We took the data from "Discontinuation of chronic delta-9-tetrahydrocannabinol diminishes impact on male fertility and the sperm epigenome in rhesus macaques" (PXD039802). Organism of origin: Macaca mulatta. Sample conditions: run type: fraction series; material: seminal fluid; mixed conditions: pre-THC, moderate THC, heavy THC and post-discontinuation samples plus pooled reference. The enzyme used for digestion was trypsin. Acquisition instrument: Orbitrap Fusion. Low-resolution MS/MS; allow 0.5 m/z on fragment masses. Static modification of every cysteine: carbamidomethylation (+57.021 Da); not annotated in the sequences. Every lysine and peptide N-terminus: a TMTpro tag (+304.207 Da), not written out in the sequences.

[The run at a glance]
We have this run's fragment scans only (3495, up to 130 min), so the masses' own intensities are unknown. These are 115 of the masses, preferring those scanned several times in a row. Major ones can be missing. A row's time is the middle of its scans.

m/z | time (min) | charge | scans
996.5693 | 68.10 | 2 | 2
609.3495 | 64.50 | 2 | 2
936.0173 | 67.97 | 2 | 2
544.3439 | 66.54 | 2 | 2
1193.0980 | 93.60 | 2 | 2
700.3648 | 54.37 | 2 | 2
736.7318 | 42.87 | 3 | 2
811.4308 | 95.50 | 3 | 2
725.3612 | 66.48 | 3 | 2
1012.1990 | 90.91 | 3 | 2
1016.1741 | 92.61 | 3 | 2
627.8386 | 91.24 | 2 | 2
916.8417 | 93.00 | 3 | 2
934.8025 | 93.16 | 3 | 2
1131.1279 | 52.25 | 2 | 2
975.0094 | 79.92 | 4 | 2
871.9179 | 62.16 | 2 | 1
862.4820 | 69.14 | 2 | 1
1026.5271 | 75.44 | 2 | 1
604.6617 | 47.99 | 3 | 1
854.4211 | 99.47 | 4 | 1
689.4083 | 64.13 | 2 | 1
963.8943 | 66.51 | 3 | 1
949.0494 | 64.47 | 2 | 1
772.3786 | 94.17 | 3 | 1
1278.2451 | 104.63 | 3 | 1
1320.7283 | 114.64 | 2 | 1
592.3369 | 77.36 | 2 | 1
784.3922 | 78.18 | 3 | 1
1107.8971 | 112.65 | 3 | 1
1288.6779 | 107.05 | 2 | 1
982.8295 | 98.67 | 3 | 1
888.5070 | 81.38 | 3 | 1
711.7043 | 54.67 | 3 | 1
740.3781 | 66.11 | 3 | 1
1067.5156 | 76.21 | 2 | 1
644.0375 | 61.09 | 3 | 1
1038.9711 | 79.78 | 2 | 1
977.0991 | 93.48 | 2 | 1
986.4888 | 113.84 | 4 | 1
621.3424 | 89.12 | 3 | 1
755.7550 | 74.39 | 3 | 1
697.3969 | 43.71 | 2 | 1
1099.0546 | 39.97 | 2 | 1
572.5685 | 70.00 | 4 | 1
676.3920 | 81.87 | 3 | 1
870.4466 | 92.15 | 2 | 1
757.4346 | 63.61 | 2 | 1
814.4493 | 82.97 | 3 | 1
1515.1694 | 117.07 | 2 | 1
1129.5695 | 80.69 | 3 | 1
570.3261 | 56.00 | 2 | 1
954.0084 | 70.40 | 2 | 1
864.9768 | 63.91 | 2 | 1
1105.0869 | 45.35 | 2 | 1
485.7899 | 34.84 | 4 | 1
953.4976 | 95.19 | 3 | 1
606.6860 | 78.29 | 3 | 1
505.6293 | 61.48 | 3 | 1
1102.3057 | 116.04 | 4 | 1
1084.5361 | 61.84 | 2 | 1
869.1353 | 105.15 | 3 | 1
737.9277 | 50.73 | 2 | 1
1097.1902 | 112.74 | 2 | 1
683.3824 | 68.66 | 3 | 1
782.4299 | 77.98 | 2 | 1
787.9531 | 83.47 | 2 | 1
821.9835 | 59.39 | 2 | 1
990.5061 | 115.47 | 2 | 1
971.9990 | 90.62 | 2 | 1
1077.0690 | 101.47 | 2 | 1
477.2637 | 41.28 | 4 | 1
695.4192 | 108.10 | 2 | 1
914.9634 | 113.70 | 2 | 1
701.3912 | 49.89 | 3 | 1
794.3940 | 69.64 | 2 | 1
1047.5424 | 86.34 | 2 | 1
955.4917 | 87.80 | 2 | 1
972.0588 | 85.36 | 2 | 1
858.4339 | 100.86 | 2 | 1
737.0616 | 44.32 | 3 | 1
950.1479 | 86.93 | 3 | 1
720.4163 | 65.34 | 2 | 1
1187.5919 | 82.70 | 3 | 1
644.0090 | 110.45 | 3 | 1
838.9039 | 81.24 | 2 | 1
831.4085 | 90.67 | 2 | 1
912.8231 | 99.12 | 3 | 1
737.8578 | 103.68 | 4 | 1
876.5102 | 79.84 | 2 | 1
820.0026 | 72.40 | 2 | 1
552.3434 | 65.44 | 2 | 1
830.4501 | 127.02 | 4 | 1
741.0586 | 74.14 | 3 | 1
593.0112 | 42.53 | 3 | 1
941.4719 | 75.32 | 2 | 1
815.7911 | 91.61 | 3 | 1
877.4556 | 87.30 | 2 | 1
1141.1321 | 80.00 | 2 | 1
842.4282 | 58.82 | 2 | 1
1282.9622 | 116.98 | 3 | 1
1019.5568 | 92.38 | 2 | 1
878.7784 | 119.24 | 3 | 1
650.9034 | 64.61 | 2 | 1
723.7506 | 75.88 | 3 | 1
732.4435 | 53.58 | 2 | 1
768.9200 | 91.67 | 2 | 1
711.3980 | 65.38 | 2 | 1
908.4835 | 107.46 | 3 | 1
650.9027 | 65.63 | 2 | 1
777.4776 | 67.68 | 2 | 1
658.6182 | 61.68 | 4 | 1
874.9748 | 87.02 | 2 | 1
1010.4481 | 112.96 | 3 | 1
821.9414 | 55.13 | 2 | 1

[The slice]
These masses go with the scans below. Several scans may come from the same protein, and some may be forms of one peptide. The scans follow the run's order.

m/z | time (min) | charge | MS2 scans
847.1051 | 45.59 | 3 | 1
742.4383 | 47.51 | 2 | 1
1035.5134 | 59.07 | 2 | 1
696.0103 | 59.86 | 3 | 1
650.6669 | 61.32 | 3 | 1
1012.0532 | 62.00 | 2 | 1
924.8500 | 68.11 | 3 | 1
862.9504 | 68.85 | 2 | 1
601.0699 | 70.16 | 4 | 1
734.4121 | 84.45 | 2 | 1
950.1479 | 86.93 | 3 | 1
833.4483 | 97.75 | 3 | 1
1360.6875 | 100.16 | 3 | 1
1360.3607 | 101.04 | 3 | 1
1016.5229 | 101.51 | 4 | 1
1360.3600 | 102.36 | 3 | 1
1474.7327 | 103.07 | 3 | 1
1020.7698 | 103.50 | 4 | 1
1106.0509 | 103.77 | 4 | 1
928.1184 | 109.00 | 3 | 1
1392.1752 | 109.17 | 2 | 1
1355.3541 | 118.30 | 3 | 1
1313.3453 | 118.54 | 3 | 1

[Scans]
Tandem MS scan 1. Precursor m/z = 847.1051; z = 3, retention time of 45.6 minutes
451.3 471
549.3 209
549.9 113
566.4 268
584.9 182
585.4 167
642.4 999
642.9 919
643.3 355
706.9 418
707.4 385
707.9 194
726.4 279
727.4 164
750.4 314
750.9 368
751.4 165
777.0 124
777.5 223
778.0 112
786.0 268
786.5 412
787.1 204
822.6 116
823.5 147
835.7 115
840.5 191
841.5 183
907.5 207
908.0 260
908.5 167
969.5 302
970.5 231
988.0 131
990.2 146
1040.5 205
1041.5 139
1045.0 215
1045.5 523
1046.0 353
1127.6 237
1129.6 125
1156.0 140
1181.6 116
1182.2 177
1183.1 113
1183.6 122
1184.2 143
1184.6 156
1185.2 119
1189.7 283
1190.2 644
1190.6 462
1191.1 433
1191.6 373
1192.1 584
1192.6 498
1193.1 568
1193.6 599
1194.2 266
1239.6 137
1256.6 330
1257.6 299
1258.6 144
First choice: KTCVADESAENCDK 99%
Source protein: Albumin (ALB, Q28522)
Interpreted peaks:
y1: 451.3
y2-NH3 or b4^2+: 549.3
y2: 566.4
b5^2+: 584.9
b6^2+: 642.4
b7^2+: 706.9
y3: 726.4
y3 iso1: 727.4
b8^2+: 750.4
b9-H2O^2+: 777.0
b9^2+: 786.0
y4: 840.5
b11^2+: 907.5
y5: 969.5
y5 iso1: 970.5
y6: 1040.5
y6 iso1: 1041.5
b13^2+: 1045.0
y7: 1127.6
y8-NH3: 1239.6
y8: 1256.6
y8 iso1: 1257.6

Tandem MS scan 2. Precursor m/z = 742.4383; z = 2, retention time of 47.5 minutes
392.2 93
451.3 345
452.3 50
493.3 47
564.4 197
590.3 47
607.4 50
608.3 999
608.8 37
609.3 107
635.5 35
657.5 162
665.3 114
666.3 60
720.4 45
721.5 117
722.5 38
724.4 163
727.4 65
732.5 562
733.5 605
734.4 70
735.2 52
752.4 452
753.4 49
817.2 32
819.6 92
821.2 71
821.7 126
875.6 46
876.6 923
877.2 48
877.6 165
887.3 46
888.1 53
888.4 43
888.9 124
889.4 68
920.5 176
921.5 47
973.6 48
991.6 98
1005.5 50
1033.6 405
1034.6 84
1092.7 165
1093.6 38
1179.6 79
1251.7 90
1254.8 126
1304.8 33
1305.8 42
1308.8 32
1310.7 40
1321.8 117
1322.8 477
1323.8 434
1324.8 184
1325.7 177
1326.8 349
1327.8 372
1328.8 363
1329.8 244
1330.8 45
First choice: STDGSPALK 99%
Source protein: Glutathione synthetase (GSS, F7EMC7)
Interpreted peaks:
b1: 392.2
y1: 451.3
y1 iso1: 452.3
b2: 493.3
y2: 564.4
b3-H2O: 590.3
b3: 608.3
y3: 635.5
b4: 665.3
b4 iso1: 666.3
a5: 724.4
y4: 732.5
p-H2O^2+: 733.5
b5: 752.4
b5 iso1: 753.4
y5: 819.6
y6: 876.6
b7: 920.5
b7 iso1: 921.5
y7-H2O: 973.6
y7: 991.6
a8: 1005.5
b8: 1033.6
b8 iso1: 1034.6
y8: 1092.7
y8 iso1: 1093.6

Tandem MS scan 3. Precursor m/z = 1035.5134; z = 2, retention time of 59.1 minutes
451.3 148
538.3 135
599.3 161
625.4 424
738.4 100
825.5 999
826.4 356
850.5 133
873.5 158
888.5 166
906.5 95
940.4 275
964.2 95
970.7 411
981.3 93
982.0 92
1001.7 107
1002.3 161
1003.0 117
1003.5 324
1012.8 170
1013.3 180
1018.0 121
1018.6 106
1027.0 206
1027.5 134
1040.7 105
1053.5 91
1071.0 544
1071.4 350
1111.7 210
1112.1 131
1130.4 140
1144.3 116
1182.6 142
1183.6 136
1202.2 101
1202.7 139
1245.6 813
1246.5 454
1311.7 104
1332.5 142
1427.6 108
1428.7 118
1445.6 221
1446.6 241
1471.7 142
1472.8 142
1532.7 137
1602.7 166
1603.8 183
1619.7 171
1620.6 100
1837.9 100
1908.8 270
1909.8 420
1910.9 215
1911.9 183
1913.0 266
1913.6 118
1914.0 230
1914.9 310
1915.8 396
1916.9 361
First choice: YMCENQDSISSK 99%
Source protein: Albumin (ALB, Q28522)
Interpreted peaks:
y1: 451.3
y2: 538.3
b2: 599.3
y3: 625.4
y4: 738.4
y5: 825.5
y5 iso1: 826.4
b4: 888.5
y6: 940.4
b5: 1002.3
b6: 1130.4
y8: 1182.6
b7: 1245.6
b7 iso1: 1246.5
y9: 1311.7
b8: 1332.5
b9-H2O: 1427.6
b9-NH3: 1428.7
b9: 1445.6
b9 iso1: 1446.6
y10: 1471.7
y10 iso1: 1472.8
b10: 1532.7
y11: 1602.7
y11 iso1: 1603.8
b11: 1619.7
b11 iso1: 1620.6

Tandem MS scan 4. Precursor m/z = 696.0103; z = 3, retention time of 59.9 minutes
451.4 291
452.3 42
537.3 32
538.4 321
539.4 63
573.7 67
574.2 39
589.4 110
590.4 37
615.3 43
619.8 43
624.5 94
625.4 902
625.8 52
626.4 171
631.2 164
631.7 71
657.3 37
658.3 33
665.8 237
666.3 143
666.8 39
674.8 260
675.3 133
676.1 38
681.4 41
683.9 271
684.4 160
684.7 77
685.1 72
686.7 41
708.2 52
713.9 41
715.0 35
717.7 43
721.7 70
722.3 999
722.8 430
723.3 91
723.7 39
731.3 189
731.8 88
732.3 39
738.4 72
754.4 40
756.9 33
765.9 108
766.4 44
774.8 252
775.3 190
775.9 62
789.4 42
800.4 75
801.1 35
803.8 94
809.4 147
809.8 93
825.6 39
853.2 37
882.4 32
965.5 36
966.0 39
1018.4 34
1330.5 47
Against scan 3, this peptide measures about 16.00 Da heavier. The peaks in common include scan 3's y1, y2, y3, y4 and y5. Moved by the same mass: scan 3's b2 to 615.3, b5 to 1018.4.
First choice: YM[Oxidation]CENQDSISSK 99%
Source protein: Albumin (ALB, Q28522)
Interpreted peaks:
y1: 451.4
y1 iso1: 452.3
y2: 538.4
y2 iso1: 539.4
b6^2+: 573.7
b2: 615.3
y3: 625.4
b7^2+: 631.2
b8-H2O^2+: 665.8
b8^2+: 674.8
b9-H2O^2+: 722.3
b9^2+: 731.3
y4: 738.4
b10-H2O^2+: 765.9
b10^2+: 774.8
b3: 775.3
b11-H2O^2+: 809.4
y5: 825.6
b5: 1018.4

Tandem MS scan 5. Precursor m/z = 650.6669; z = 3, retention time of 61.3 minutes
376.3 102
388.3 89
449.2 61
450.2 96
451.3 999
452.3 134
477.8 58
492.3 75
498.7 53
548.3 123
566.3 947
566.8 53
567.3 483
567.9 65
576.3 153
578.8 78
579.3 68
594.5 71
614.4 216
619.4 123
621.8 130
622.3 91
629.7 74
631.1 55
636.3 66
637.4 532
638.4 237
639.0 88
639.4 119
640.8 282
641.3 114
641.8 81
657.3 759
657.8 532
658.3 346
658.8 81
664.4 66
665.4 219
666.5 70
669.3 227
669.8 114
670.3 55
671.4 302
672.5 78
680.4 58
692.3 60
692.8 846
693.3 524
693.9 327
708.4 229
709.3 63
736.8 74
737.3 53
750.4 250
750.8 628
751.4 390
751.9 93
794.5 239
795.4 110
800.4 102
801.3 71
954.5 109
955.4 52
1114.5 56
First choice: AAFAECCQAADK 99%
Source protein: Albumin (ALB, Q28522)
Interpreted peaks:
b1: 376.3
y1: 451.3
y1 iso1: 452.3
b6^2+: 477.8
y6^2+: 498.7
y2-H2O: 548.3
y2: 566.3
b3-H2O: 576.3
y7^2+: 578.8
b3: 594.5
y3-H2O: 619.4
b8^2+: 621.8
y3: 637.4
y3 iso1: 638.4
b9^2+: 657.3
b4: 665.4
b4 iso1: 666.5
y9-H2O^2+: 669.8
b10^2+: 692.8
y4: 708.4
y4 iso1: 709.3
b11^2+: 750.4
b5: 794.5
b5 iso1: 795.4
b6: 954.5
b6 iso1: 955.4
b7: 1114.5

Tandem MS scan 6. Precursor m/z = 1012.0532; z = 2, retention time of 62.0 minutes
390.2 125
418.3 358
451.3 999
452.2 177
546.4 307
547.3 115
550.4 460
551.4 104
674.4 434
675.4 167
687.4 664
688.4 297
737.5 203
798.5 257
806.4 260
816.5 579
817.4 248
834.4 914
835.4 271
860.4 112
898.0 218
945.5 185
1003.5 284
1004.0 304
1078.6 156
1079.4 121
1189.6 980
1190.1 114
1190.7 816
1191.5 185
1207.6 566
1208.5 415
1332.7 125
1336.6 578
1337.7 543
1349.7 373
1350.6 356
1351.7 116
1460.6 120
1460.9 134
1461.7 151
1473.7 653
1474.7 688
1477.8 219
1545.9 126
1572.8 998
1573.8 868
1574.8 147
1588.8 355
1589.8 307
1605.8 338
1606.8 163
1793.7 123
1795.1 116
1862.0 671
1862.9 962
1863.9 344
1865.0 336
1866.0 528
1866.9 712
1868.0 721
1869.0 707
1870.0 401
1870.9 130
First choice: LQQCPFEEHVK 99%
Source protein: Albumin (ALB, Q28522)
Interpreted peaks:
a1: 390.2
b1: 418.3
y1: 451.3
y1 iso1: 452.2
b2: 546.4
b2 iso1: 547.3
y2: 550.4
y2 iso1: 551.4
b3: 674.4
b3 iso1: 675.4
y3: 687.4
y3 iso1: 688.4
b9^2+: 737.5
y4-H2O: 798.5
a4: 806.4
y4: 816.5
b4: 834.4
b4 iso1: 835.4
y5: 945.5
b6: 1078.6
b6 iso1: 1079.4
y7: 1189.6
b7: 1207.6
b7 iso1: 1208.5
y8-NH3: 1332.7
b8: 1336.6
b8 iso1: 1337.7
y8: 1349.7
y8 iso1: 1350.6
b9: 1473.7
b9 iso1: 1474.7
y9: 1477.8
b10: 1572.8
b10 iso1: 1573.8
y10: 1605.8
y10 iso1: 1606.8

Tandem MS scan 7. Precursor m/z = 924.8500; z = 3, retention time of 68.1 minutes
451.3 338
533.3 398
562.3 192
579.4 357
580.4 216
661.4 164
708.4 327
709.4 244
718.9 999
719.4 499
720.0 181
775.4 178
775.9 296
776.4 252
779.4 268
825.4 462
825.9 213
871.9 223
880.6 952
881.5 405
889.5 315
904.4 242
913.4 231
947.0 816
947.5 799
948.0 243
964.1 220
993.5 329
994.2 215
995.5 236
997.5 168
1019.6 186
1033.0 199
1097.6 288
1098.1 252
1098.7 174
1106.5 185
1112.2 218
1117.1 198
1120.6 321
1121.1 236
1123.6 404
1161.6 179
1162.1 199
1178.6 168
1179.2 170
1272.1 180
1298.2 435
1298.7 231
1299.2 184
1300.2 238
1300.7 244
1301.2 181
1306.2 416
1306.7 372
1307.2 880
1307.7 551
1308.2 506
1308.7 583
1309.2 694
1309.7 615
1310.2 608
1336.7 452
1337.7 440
First choice: IDEIKNDNVQDTAEQK 99%
Source protein: Tumor necrosis factor receptor superfamily member 6 (FAS, Q9BDP2)
Interpreted peaks:
y1: 451.3
b2: 533.3
y2-NH3 or y7^2+: 562.3
y2: 579.4
b6^2+: 661.4
y3: 708.4
b7^2+: 718.9
b4: 775.4
b8^2+: 775.9
y4: 779.4
b9^2+: 825.4
y5: 880.6
y5 iso1: 881.5
b10^2+: 889.5
b11^2+: 947.0
y6: 995.5
b12^2+: 997.5
b13^2+: 1033.0
b14^2+: 1097.6
y14^2+: 1120.6
y7: 1123.6
b15^2+: 1161.6
y9: 1336.7
y9 iso1: 1337.7

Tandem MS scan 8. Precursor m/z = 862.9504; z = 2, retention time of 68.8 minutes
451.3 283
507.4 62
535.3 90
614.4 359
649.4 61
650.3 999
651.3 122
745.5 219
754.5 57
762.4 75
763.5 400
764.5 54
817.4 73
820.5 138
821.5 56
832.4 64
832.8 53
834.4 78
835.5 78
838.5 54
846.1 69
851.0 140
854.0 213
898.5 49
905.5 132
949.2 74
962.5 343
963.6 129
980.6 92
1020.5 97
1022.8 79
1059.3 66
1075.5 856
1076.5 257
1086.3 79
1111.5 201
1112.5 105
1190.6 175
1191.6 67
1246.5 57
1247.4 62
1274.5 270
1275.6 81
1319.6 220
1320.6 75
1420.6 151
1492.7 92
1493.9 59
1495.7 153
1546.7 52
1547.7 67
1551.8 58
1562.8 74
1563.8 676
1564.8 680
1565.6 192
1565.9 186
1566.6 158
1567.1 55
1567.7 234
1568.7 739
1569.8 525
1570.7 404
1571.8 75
First choice: TEDLGCMYK 99%
Source protein: Cullin-3 (CUL3, F6R900)
Interpreted peaks:
y1: 451.3
a2: 507.4
b2: 535.3
y2: 614.4
b3: 650.3
b3 iso1: 651.3
y3: 745.5
b4: 763.5
b4 iso1: 764.5
b5: 820.5
b5 iso1: 821.5
p-H2O^2+: 854.0
y4: 905.5
y5: 962.5
y5 iso1: 963.6
b6: 980.6
y6: 1075.5
y6 iso1: 1076.5
b7: 1111.5
b7 iso1: 1112.5
y7: 1190.6
y7 iso1: 1191.6
a8: 1246.5
b8: 1274.5
b8 iso1: 1275.6
y8: 1319.6
y8 iso1: 1320.6

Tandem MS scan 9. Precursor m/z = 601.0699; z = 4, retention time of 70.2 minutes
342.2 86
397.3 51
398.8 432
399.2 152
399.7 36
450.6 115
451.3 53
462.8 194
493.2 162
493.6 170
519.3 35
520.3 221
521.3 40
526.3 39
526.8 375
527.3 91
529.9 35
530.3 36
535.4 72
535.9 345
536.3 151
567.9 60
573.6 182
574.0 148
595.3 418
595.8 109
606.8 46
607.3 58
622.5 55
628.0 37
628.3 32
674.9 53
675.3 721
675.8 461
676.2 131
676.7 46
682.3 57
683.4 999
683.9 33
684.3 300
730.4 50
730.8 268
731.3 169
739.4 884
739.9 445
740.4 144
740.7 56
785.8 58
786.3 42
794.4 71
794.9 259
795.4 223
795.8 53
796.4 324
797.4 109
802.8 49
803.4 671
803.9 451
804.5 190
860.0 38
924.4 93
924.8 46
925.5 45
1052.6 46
Compared with scan 6, the neutral mass is about 378.16 Da heavier. The peaks in common include scan 6's y1. Shifted by that mass: scan 6's b1 to 796.4 (b4 here), b2 to 924.4 (b5 here), b3 to 1052.6 (b6 here).
First choice: SQYLQQCPFEEHVK 99%
Source protein: Albumin (ALB, Q28522)
Interpreted peaks:
b3^2+: 342.2
y8^3+: 450.6
y1: 451.3
b5^2+: 462.8
y9^3+: 493.6
b2: 520.3
b2 iso1: 521.3
y10^3+: 535.9
y11^3+: 573.6
y7^2+: 595.3
b7^2+: 606.8
y8^2+: 675.3
b3: 683.4
y9^2+: 739.4
b4: 796.4
b4 iso1: 797.4
y10^2+: 803.4
y11^2+: 860.0
b5: 924.4
b6: 1052.6

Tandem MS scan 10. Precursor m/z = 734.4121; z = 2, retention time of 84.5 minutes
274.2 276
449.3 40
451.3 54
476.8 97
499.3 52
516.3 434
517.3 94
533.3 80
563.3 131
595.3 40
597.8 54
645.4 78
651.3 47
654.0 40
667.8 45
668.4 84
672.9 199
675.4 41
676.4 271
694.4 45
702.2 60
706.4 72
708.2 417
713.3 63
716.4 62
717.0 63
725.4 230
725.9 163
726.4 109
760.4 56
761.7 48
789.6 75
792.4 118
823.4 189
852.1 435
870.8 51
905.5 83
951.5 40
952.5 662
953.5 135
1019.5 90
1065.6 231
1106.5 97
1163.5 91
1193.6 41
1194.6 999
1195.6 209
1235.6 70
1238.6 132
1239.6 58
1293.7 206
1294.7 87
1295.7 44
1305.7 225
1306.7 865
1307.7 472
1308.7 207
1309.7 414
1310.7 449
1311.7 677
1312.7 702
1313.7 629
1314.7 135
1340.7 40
First choice: GSNLFELEVR 99%
Source protein: Beta-glucuronidase (GUSB, H9YYQ3)
Interpreted peaks:
y2: 274.2
b2: 449.3
y4-NH3: 499.3
y4: 516.3
y4 iso1: 517.3
b3: 563.3
y5: 645.4
b4: 676.4
p-H2O^2+: 725.4
y6: 792.4
b5: 823.4
y7: 905.5
b6: 952.5
b6 iso1: 953.5
y8: 1019.5
b7: 1065.6
y9: 1106.5
b8: 1194.6
b8 iso1: 1195.6
b9: 1293.7
b9 iso1: 1294.7

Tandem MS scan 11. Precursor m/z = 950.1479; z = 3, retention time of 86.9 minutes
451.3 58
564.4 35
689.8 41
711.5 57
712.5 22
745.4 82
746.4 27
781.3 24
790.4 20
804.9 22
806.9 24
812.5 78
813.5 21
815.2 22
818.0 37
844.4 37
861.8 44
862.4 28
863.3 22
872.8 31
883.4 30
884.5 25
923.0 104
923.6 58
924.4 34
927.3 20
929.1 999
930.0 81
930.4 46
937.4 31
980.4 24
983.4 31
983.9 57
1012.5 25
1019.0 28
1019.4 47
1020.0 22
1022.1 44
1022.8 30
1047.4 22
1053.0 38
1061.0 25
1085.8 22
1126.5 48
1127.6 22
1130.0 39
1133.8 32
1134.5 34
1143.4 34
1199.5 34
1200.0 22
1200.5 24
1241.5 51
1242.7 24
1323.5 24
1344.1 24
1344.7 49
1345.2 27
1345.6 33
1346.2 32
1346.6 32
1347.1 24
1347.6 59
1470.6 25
First choice: PEVDVM[Oxidation]CTAFHDNEATFLK 99%
Source protein: Albumin (ALB, Q28522)
Interpreted peaks:
y1: 451.3
y2: 564.4
y9^2+: 689.8
y3: 711.5
y3 iso1: 712.5
b4: 745.4
b4 iso1: 746.4
y4: 812.5
y4 iso1: 813.5
b5: 844.4
b12^2+: 861.8
y5: 883.4
y13^2+: 929.1
b14^2+: 983.4
b15^2+: 1019.0
y7: 1126.5
y7 iso1: 1127.6
b18^2+: 1199.5
y8: 1241.5
y8 iso1: 1242.7
b9: 1323.5
b10: 1470.6

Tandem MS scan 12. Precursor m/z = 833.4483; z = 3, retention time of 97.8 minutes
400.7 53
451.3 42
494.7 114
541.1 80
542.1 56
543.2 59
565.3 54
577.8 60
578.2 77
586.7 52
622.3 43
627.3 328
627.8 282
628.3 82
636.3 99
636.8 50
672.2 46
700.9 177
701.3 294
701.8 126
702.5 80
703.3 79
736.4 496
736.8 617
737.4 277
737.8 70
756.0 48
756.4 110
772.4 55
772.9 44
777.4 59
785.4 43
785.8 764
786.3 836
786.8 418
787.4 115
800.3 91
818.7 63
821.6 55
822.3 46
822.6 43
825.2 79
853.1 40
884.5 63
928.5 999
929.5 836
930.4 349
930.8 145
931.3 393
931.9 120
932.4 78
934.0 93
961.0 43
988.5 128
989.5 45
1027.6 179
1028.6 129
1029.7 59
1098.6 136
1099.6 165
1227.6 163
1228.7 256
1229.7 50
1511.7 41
First choice: THEQMGPSVEAVPETLLSLR 99%
Source protein: Prominin 2 (PROM2, A0A5F8ALX6)
Interpreted peaks:
b4^2+: 400.7
b6^2+: 494.7
b8^2+: 586.7
b9^2+: 636.3
b3: 672.2
b10^2+: 701.3
y6: 702.5
b11^2+: 736.8
y14^2+: 756.0
a4: 772.4
b12^2+: 786.3
b4: 800.3
y8: 928.5
b6: 988.5
b6 iso1: 989.5
y9: 1027.6
y9 iso1: 1028.6
y10: 1098.6
y11: 1227.6

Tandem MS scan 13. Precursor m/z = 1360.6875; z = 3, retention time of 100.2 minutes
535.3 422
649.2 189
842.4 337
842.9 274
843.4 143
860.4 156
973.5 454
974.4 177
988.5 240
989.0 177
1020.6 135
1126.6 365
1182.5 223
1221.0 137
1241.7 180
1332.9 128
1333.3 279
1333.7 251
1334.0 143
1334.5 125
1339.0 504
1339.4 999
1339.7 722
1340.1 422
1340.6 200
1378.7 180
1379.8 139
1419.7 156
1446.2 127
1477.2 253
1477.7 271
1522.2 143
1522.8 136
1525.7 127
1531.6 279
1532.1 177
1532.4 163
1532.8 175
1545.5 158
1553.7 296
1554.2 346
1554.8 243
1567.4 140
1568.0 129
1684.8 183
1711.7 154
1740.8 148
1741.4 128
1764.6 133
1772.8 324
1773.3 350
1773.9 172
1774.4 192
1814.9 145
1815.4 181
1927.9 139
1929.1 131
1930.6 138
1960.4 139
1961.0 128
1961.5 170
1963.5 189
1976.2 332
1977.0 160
First choice: DDNPNLPPLVRPEVDVM[Oxidation]CTAFHDNEATFLK as its M+1 isotope 70% / other 30%
Source protein: Albumin (ALB, Q28522), if the peptide is right
Interpreted peaks:
b2: 535.3
b3: 649.2
b5-H2O: 842.4
b5: 860.4
b6: 973.5
b6 iso1: 974.4
b15^2+: 988.5
y7: 1126.6
y28^3+ or b18-H2O^2+: 1182.5
y8: 1241.7
y9: 1378.7
b22^2+: 1419.7
b23^2+: 1477.2
y10: 1525.7
y24^2+: 1554.2
b27^2+: 1684.8
y28^2+: 1773.3
b29^2+: 1814.9
b15: 1976.2
b15 iso1: 1977.0

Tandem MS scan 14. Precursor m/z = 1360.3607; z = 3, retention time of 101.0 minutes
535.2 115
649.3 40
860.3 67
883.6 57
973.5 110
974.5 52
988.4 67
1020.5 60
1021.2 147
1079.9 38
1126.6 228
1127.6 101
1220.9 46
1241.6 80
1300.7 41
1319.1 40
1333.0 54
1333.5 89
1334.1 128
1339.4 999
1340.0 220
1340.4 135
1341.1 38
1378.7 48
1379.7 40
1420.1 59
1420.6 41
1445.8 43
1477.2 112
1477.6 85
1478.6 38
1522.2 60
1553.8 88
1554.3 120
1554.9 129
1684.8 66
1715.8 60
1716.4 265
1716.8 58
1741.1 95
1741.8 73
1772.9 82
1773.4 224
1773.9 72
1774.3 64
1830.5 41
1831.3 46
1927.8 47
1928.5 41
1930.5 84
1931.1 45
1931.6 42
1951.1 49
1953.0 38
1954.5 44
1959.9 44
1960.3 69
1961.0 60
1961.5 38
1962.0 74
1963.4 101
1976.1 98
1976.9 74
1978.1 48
Against scan 11, this peptide measures about 1230.64 Da heavier. The peaks in common include scan 11's y5, y7 and y8. Moved by the same mass, divided by the ion's charge: scan 11's b4 to 1976.1 (b15 here), b12^2+ to 1477.2 (b23^2+ here).
First choice: DDNPNLPPLVRPEVDVM[Oxidation]CTAFHDNEATFLK 90%
Source protein: Albumin (ALB, Q28522)
Interpreted peaks:
b2: 535.2
b3: 649.3
b5: 860.3
y5: 883.6
b6: 973.5
b6 iso1: 974.5
b15^2+: 988.4
y7: 1126.6
y7 iso1: 1127.6
y8: 1241.6
y9: 1378.7
b10: 1379.7
b23^2+: 1477.2
y24^2+: 1554.3
b27^2+: 1684.8
y27^2+: 1716.4
y28^2+: 1772.9
y29^2+: 1830.5
b15: 1976.1

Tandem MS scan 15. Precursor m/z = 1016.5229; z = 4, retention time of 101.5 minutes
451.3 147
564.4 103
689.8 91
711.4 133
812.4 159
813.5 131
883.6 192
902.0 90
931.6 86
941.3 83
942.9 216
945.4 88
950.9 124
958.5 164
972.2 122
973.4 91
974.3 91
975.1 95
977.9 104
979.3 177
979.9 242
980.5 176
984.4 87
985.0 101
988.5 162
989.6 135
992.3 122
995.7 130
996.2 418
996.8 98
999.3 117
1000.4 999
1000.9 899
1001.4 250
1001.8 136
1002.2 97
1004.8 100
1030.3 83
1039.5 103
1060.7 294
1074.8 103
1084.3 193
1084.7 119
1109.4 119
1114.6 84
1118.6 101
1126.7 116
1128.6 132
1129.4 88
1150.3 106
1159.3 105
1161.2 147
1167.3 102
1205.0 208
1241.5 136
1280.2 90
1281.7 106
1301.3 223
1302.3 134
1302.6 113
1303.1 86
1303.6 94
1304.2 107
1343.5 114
Against scan 14, this peptide measures about 16.00 Da lighter. Shared peaks include that scan's b6, b15^2+, y5, y7 and y8.
First choice: DDNPNLPPLVRPEVDVMCTAFHDNEATFLK 90%
Source protein: Albumin (ALB, Q28522)
Interpreted peaks:
y1: 451.3
y2: 564.4
y3: 711.4
y4: 812.4
y5: 883.6
b6: 973.4
b15^2+: 988.5
y7: 1126.7
y8: 1241.5

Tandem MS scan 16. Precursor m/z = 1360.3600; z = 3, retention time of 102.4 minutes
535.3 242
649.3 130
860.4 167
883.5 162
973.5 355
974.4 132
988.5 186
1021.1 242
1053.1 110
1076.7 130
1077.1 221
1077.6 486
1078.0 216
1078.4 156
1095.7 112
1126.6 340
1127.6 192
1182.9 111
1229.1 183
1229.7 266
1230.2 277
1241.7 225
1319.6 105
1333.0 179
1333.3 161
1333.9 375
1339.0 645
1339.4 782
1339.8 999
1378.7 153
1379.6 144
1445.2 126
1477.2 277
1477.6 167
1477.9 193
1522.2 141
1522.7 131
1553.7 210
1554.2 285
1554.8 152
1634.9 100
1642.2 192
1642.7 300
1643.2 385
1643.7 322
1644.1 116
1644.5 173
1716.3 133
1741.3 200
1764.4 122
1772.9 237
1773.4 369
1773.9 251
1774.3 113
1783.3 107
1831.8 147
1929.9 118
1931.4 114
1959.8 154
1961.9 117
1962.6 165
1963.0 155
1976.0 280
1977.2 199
Same precursor as scan 14. Recurring here: scan 14's b23^2+, y5, y7, y8, y9, y24^2+, y27^2+ and y28^2+.
First choice: DDNPNLPPLVRPEVDVM[Oxidation]CTAFHDNEATFLK 90%
Source protein: Albumin (ALB, Q28522)
Interpreted peaks:
b2: 535.3
b3: 649.3
b5: 860.4
y5: 883.5
b6: 973.5
b6 iso1: 974.4
b15^2+: 988.5
y7: 1126.6
y7 iso1: 1127.6
y8: 1241.7
y9: 1378.7
y9 iso1: 1379.6
b23^2+: 1477.2
y24^2+: 1554.2
y27^2+: 1716.3
y28^2+: 1773.4
b15: 1976.0
b15 iso1: 1977.2

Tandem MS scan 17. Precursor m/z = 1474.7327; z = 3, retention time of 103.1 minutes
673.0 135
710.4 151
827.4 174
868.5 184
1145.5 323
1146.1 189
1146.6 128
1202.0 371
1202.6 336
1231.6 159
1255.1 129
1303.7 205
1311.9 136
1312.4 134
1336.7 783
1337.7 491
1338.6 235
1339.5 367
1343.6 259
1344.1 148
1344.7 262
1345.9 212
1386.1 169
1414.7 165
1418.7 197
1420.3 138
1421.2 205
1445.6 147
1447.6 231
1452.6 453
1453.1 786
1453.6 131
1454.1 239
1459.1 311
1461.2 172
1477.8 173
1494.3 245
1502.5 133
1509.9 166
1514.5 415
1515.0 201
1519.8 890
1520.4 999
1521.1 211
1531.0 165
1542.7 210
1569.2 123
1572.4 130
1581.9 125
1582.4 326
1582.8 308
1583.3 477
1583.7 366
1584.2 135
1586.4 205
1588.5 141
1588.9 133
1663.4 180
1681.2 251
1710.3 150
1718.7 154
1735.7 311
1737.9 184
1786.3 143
First choice: SHCLAEVENDEM[Oxidation]PADLPSLAADYVESKDVCK as its M+1 isotope 45% / SHCLAEVEN[Deamidated]DEM[Oxidation]PADLPSLAADYVESKDVCK 40%
Source protein: Albumin (ALB, Q28522)
Interpreted peaks, taking the likeliest candidate:
b9^2+ or y6^2+: 673.0
y3: 710.4
b12^2+ or y9^2+: 868.5
y15^2+: 1145.5
y16^2+: 1202.0
b22^2+ or y19^2+: 1343.6
y6 or b9: 1344.7
b26^2+: 1582.4
b11: 1588.9
y25^2+: 1710.3
b12-NH3: 1718.7
b12: 1735.7

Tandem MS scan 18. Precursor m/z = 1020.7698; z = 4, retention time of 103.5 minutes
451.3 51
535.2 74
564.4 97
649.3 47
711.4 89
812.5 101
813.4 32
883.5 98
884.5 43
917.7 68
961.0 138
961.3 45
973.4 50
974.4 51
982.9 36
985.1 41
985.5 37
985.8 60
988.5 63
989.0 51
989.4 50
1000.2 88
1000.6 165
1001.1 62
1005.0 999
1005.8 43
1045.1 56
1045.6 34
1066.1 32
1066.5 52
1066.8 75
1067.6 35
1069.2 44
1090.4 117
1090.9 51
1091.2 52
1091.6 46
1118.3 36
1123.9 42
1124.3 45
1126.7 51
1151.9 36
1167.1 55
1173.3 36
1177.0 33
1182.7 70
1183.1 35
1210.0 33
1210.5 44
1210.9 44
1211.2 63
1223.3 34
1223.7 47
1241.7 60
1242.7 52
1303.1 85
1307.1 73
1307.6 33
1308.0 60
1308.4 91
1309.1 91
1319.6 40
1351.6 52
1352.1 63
First choice: DDNPN[Deamidated]LPPLVRPEVDVM[Oxidation]CTAFHDNEATFLK 40% / DDNPNLPPLVRPEVDVM[Oxidation]CTAFHDNEATFLK as its M+1 isotope 35% / DDN[Deamidated]PNLPPLVRPEVDVM[Oxidation]CTAFHDNEATFLK 5% / other 20%
Source protein: Albumin (ALB, Q28522), if the peptide is right
Interpreted peaks, taking the likeliest candidate:
y1: 451.3
b2: 535.2
y2: 564.4
b3: 649.3
y3: 711.4
y4: 812.5
y4 iso1: 813.4
y5: 883.5
y5 iso1: 884.5
b6: 974.4
b15^2+: 989.0
b26^3+: 1090.4
y7: 1126.7
y8: 1241.7
b21^2+: 1351.6

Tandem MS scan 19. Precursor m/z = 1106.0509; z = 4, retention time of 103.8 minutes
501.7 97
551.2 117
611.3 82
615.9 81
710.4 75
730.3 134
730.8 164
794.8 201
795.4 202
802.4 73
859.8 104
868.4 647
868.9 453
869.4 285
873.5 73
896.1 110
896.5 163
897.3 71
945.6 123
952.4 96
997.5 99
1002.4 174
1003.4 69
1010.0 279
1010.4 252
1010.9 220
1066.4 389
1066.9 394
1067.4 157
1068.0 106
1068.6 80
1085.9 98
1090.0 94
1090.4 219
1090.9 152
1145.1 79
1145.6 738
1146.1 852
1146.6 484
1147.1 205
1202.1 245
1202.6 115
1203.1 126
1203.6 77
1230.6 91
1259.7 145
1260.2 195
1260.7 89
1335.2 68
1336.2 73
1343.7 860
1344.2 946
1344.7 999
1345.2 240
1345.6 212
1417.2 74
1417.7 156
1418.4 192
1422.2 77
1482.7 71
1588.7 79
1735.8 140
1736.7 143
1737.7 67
First choice: SHCLAEVENDEM[Oxidation]PADLPSLAADYVESKDVCK 99%
Source protein: Albumin (ALB, Q28522)
Interpreted peaks:
b6^2+: 501.7
b7^2+: 551.2
y2: 611.3
b8^2+: 615.9
y3: 710.4
b10^2+: 730.8
b11^2+: 794.8
b4: 802.4
b12^2+ or y9^2+: 868.4
b5: 873.5
b14^2+: 952.4
b6: 1002.4
b6 iso1: 1003.4
b15^2+: 1010.0
b16^2+: 1066.9
y15^2+: 1146.1
y16^2+: 1202.1
b8: 1230.6
y17^2+: 1259.7
y19^2+ or b22^2+: 1343.7
y6: 1344.7
y20^2+: 1417.7
b11: 1588.7
y9 or b12: 1735.8

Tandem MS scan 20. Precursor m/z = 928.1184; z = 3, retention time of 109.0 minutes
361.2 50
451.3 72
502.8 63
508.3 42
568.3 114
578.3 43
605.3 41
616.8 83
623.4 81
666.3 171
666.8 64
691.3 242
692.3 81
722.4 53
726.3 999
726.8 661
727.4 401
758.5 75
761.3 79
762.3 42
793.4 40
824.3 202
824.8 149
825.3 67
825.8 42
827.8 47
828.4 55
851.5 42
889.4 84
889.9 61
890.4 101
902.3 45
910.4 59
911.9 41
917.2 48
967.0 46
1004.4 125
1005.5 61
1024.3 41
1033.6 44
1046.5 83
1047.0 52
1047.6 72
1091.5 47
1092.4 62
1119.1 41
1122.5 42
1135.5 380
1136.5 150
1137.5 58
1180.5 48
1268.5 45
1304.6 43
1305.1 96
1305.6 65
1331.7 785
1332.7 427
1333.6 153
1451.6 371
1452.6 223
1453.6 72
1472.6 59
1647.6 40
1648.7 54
First choice: ESGPTLDMPVPSSFNDISQDWR 90%
Source protein: Beta-glucuronidase (GUSB, H9YYQ3)
Interpreted peaks:
y2: 361.2
b8^2+: 568.3
b3: 578.3
b9^2+: 616.8
b10^2+: 666.3
y5: 691.3
y5 iso1: 692.3
y12^2+: 726.3
y14^2+: 824.3
b6: 889.4
y15^2+: 889.9
y7-NH3: 902.3
b7: 1004.4
b7 iso1: 1005.5
y8: 1033.6
b17^2+: 1046.5
y20-H2O^2+: 1122.5
b8: 1135.5
b8 iso1: 1136.5
y9: 1180.5
b21^2+: 1304.6
b10: 1331.7
b10 iso1: 1332.7
y12: 1451.6
y12 iso1: 1452.6
y14: 1647.6

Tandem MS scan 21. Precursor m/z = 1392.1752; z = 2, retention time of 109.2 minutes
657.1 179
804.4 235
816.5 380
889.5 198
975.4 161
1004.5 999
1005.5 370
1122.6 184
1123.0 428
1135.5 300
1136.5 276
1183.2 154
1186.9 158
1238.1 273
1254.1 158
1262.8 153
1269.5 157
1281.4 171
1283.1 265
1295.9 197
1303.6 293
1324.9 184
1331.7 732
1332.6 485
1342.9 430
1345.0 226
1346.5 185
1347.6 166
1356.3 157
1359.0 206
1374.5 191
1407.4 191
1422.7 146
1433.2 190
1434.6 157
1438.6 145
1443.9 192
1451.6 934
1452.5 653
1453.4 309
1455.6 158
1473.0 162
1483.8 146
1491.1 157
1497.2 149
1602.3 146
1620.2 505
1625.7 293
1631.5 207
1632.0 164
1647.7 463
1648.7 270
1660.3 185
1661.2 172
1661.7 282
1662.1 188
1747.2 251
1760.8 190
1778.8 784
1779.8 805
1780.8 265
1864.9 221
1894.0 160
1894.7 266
First choice: ESGPTLDMPVPSSFNDISQDWR as its M+1 isotope 90%
Source protein: Beta-glucuronidase (GUSB, H9YYQ3)
Interpreted peaks:
y6: 804.4
b6: 889.5
b7: 1004.5
b7 iso1: 1005.5
b8: 1135.5
a10: 1303.6
b10: 1331.7
b10 iso1: 1332.6
y12-NH3: 1434.6
y12: 1451.6
y12 iso1: 1452.5
y14: 1647.7
y14 iso1: 1648.7
y15-H2O: 1760.8
y15: 1778.8
y15 iso1: 1779.8

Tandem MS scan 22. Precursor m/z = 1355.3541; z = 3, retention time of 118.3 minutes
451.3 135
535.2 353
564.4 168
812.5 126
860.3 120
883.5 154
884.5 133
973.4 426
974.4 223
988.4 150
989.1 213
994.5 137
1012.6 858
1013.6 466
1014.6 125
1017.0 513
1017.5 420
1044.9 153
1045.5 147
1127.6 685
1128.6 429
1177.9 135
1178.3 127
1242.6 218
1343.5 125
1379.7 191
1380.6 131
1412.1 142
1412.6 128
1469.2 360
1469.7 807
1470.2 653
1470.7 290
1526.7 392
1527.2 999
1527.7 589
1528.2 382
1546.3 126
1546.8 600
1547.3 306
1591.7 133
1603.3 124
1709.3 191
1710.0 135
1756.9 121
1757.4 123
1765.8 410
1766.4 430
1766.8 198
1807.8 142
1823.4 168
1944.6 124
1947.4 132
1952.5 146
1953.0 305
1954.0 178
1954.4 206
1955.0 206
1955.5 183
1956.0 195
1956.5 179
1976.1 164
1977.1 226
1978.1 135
Compared with scan 15, the neutral mass is about 0.98 Da heavier. Shared peaks include scan 15's b6, b15^2+, y1, y2, y4 and y5.
First choice: DDNPNLPPLVRPEVDVMCTAFHDN[Deamidated]EATFLK 98%
Source protein: Albumin (ALB, Q28522)
Interpreted peaks:
y1: 451.3
b2: 535.2
y2: 564.4
y4: 812.5
b5: 860.3
y5: 883.5
b6: 973.4
b6 iso1: 974.4
b15^2+: 988.4
y6-H2O: 994.5
y6: 1012.6
y6 iso1: 1013.6
y15^2+: 1044.9
y7: 1127.6
y7 iso1: 1128.6
y8: 1242.6
y20^2+ or b21^2+: 1343.5
y9 or b10: 1379.7
b22^2+: 1412.1
b23^2+: 1469.7
y10: 1526.7
b24^2+: 1527.2
y24^2+: 1546.8
b25^2+: 1591.7
y25^2+: 1603.3
y28-NH3^2+ or y28-H2O^2+: 1756.9
y28^2+: 1765.8
b29^2+: 1807.8
y29^2+: 1823.4
b15: 1976.1
b15 iso1: 1977.1

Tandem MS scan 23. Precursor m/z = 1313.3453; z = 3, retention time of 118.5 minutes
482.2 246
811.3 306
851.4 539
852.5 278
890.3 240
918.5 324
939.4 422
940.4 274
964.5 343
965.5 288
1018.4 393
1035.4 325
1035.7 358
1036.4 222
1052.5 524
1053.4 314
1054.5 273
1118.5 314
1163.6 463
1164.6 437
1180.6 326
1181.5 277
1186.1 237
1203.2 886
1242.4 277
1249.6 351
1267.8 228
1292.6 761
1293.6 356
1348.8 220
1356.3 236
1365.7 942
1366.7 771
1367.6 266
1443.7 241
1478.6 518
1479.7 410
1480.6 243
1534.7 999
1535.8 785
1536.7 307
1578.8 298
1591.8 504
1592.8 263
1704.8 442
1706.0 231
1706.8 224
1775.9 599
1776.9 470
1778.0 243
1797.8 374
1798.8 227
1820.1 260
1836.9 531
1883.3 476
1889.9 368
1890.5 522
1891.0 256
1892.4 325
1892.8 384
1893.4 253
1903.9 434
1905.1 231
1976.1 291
First choice: TSTEQLAQELEGLAQAQGNSVLGQQLQEEAHGLR 99%
Source protein: Prominin 2 (PROM2, A0A5F8ALX6)
Interpreted peaks:
y4: 482.2
y7: 811.3
b5: 851.4
b5 iso1: 852.5
y17^2+: 918.5
y8: 939.4
y8 iso1: 940.4
b6: 964.5
y19^2+: 1018.4
y9: 1052.5
y9 iso1: 1053.4
b8: 1163.6
y10: 1180.6
y10 iso1: 1181.5
b9: 1292.6
b9 iso1: 1293.6
y12: 1365.7
y12 iso1: 1366.7
y13: 1478.6
y13 iso1: 1479.7
b11: 1534.7
b11 iso1: 1535.8
b12: 1591.8
b12 iso1: 1592.8
b13: 1704.8
b13 iso1: 1706.0
b14: 1775.9
b14 iso1: 1776.9
b31^2+: 1797.8
b15: 1903.9

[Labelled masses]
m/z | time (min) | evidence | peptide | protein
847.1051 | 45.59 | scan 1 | KTCVADESAENCDK | ALB
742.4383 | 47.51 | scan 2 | STDGSPALK | GSS
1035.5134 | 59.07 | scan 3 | YMCENQDSISSK | ALB
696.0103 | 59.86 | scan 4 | YM[Oxidation]CENQDSISSK | ALB
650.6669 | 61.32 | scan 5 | AAFAECCQAADK | ALB
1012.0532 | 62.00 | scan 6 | LQQCPFEEHVK | ALB
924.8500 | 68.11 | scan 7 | IDEIKNDNVQDTAEQK | FAS
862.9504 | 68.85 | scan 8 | TEDLGCMYK | CUL3
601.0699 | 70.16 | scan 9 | SQYLQQCPFEEHVK | ALB
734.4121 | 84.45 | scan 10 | GSNLFELEVR | GUSB
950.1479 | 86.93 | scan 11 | PEVDVM[Oxidation]CTAFHDNEATFLK | ALB
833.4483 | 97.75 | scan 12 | THEQMGPSVEAVPETLLSLR | PROM2
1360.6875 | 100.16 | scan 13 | DDNPNLPPLVRPEVDVM[Oxidation]CTAFHDNEATFLK as its M+1 isotope (uncertain) | ALB, if the peptide is right
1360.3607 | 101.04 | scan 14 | DDNPNLPPLVRPEVDVM[Oxidation]CTAFHDNEATFLK | ALB
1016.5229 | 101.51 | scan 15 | DDNPNLPPLVRPEVDVMCTAFHDNEATFLK | ALB
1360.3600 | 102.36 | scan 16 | DDNPNLPPLVRPEVDVM[Oxidation]CTAFHDNEATFLK | ALB
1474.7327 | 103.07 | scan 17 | SHCLAEVENDEM[Oxidation]PADLPSLAADYVESKDVCK as its M+1 isotope (uncertain) | ALB
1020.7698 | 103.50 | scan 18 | DDNPN[Deamidated]LPPLVRPEVDVM[Oxidation]CTAFHDNEATFLK (only a guess) | ALB, if the peptide is right
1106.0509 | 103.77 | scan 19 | SHCLAEVENDEM[Oxidation]PADLPSLAADYVESKDVCK | ALB
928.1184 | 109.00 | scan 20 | ESGPTLDMPVPSSFNDISQDWR | GUSB
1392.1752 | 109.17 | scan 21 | ESGPTLDMPVPSSFNDISQDWR as its M+1 isotope | GUSB
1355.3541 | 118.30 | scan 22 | DDNPNLPPLVRPEVDVMCTAFHDN[Deamidated]EATFLK | ALB
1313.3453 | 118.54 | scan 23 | TSTEQLAQELEGLAQAQGNSVLGQQLQEEAHGLR | PROM2

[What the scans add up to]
- Scans 1, 3, 4, 5, 6, 9, 11, 14, 15, 16, 17, 19 and 22: 8 peptides of Albumin (ALB, Q28522). These scans cover residues 44-57, 67-80, 123-152, 179-190, 279-290 and 303-333 of its 600 residues. Scans 13 and 18 may belong here too.
- Scans 10, 20 and 21: 2 peptides of Beta-glucuronidase (GUSB, H9YYQ3). These scans cover residues 70-91 and 252-261 of its 651 residues.
- Scans 12 and 23: 2 peptides of Prominin 2 (PROM2, A0A5F8ALX6). These scans cover residues 179-198 and 633-666 of its 834 residues.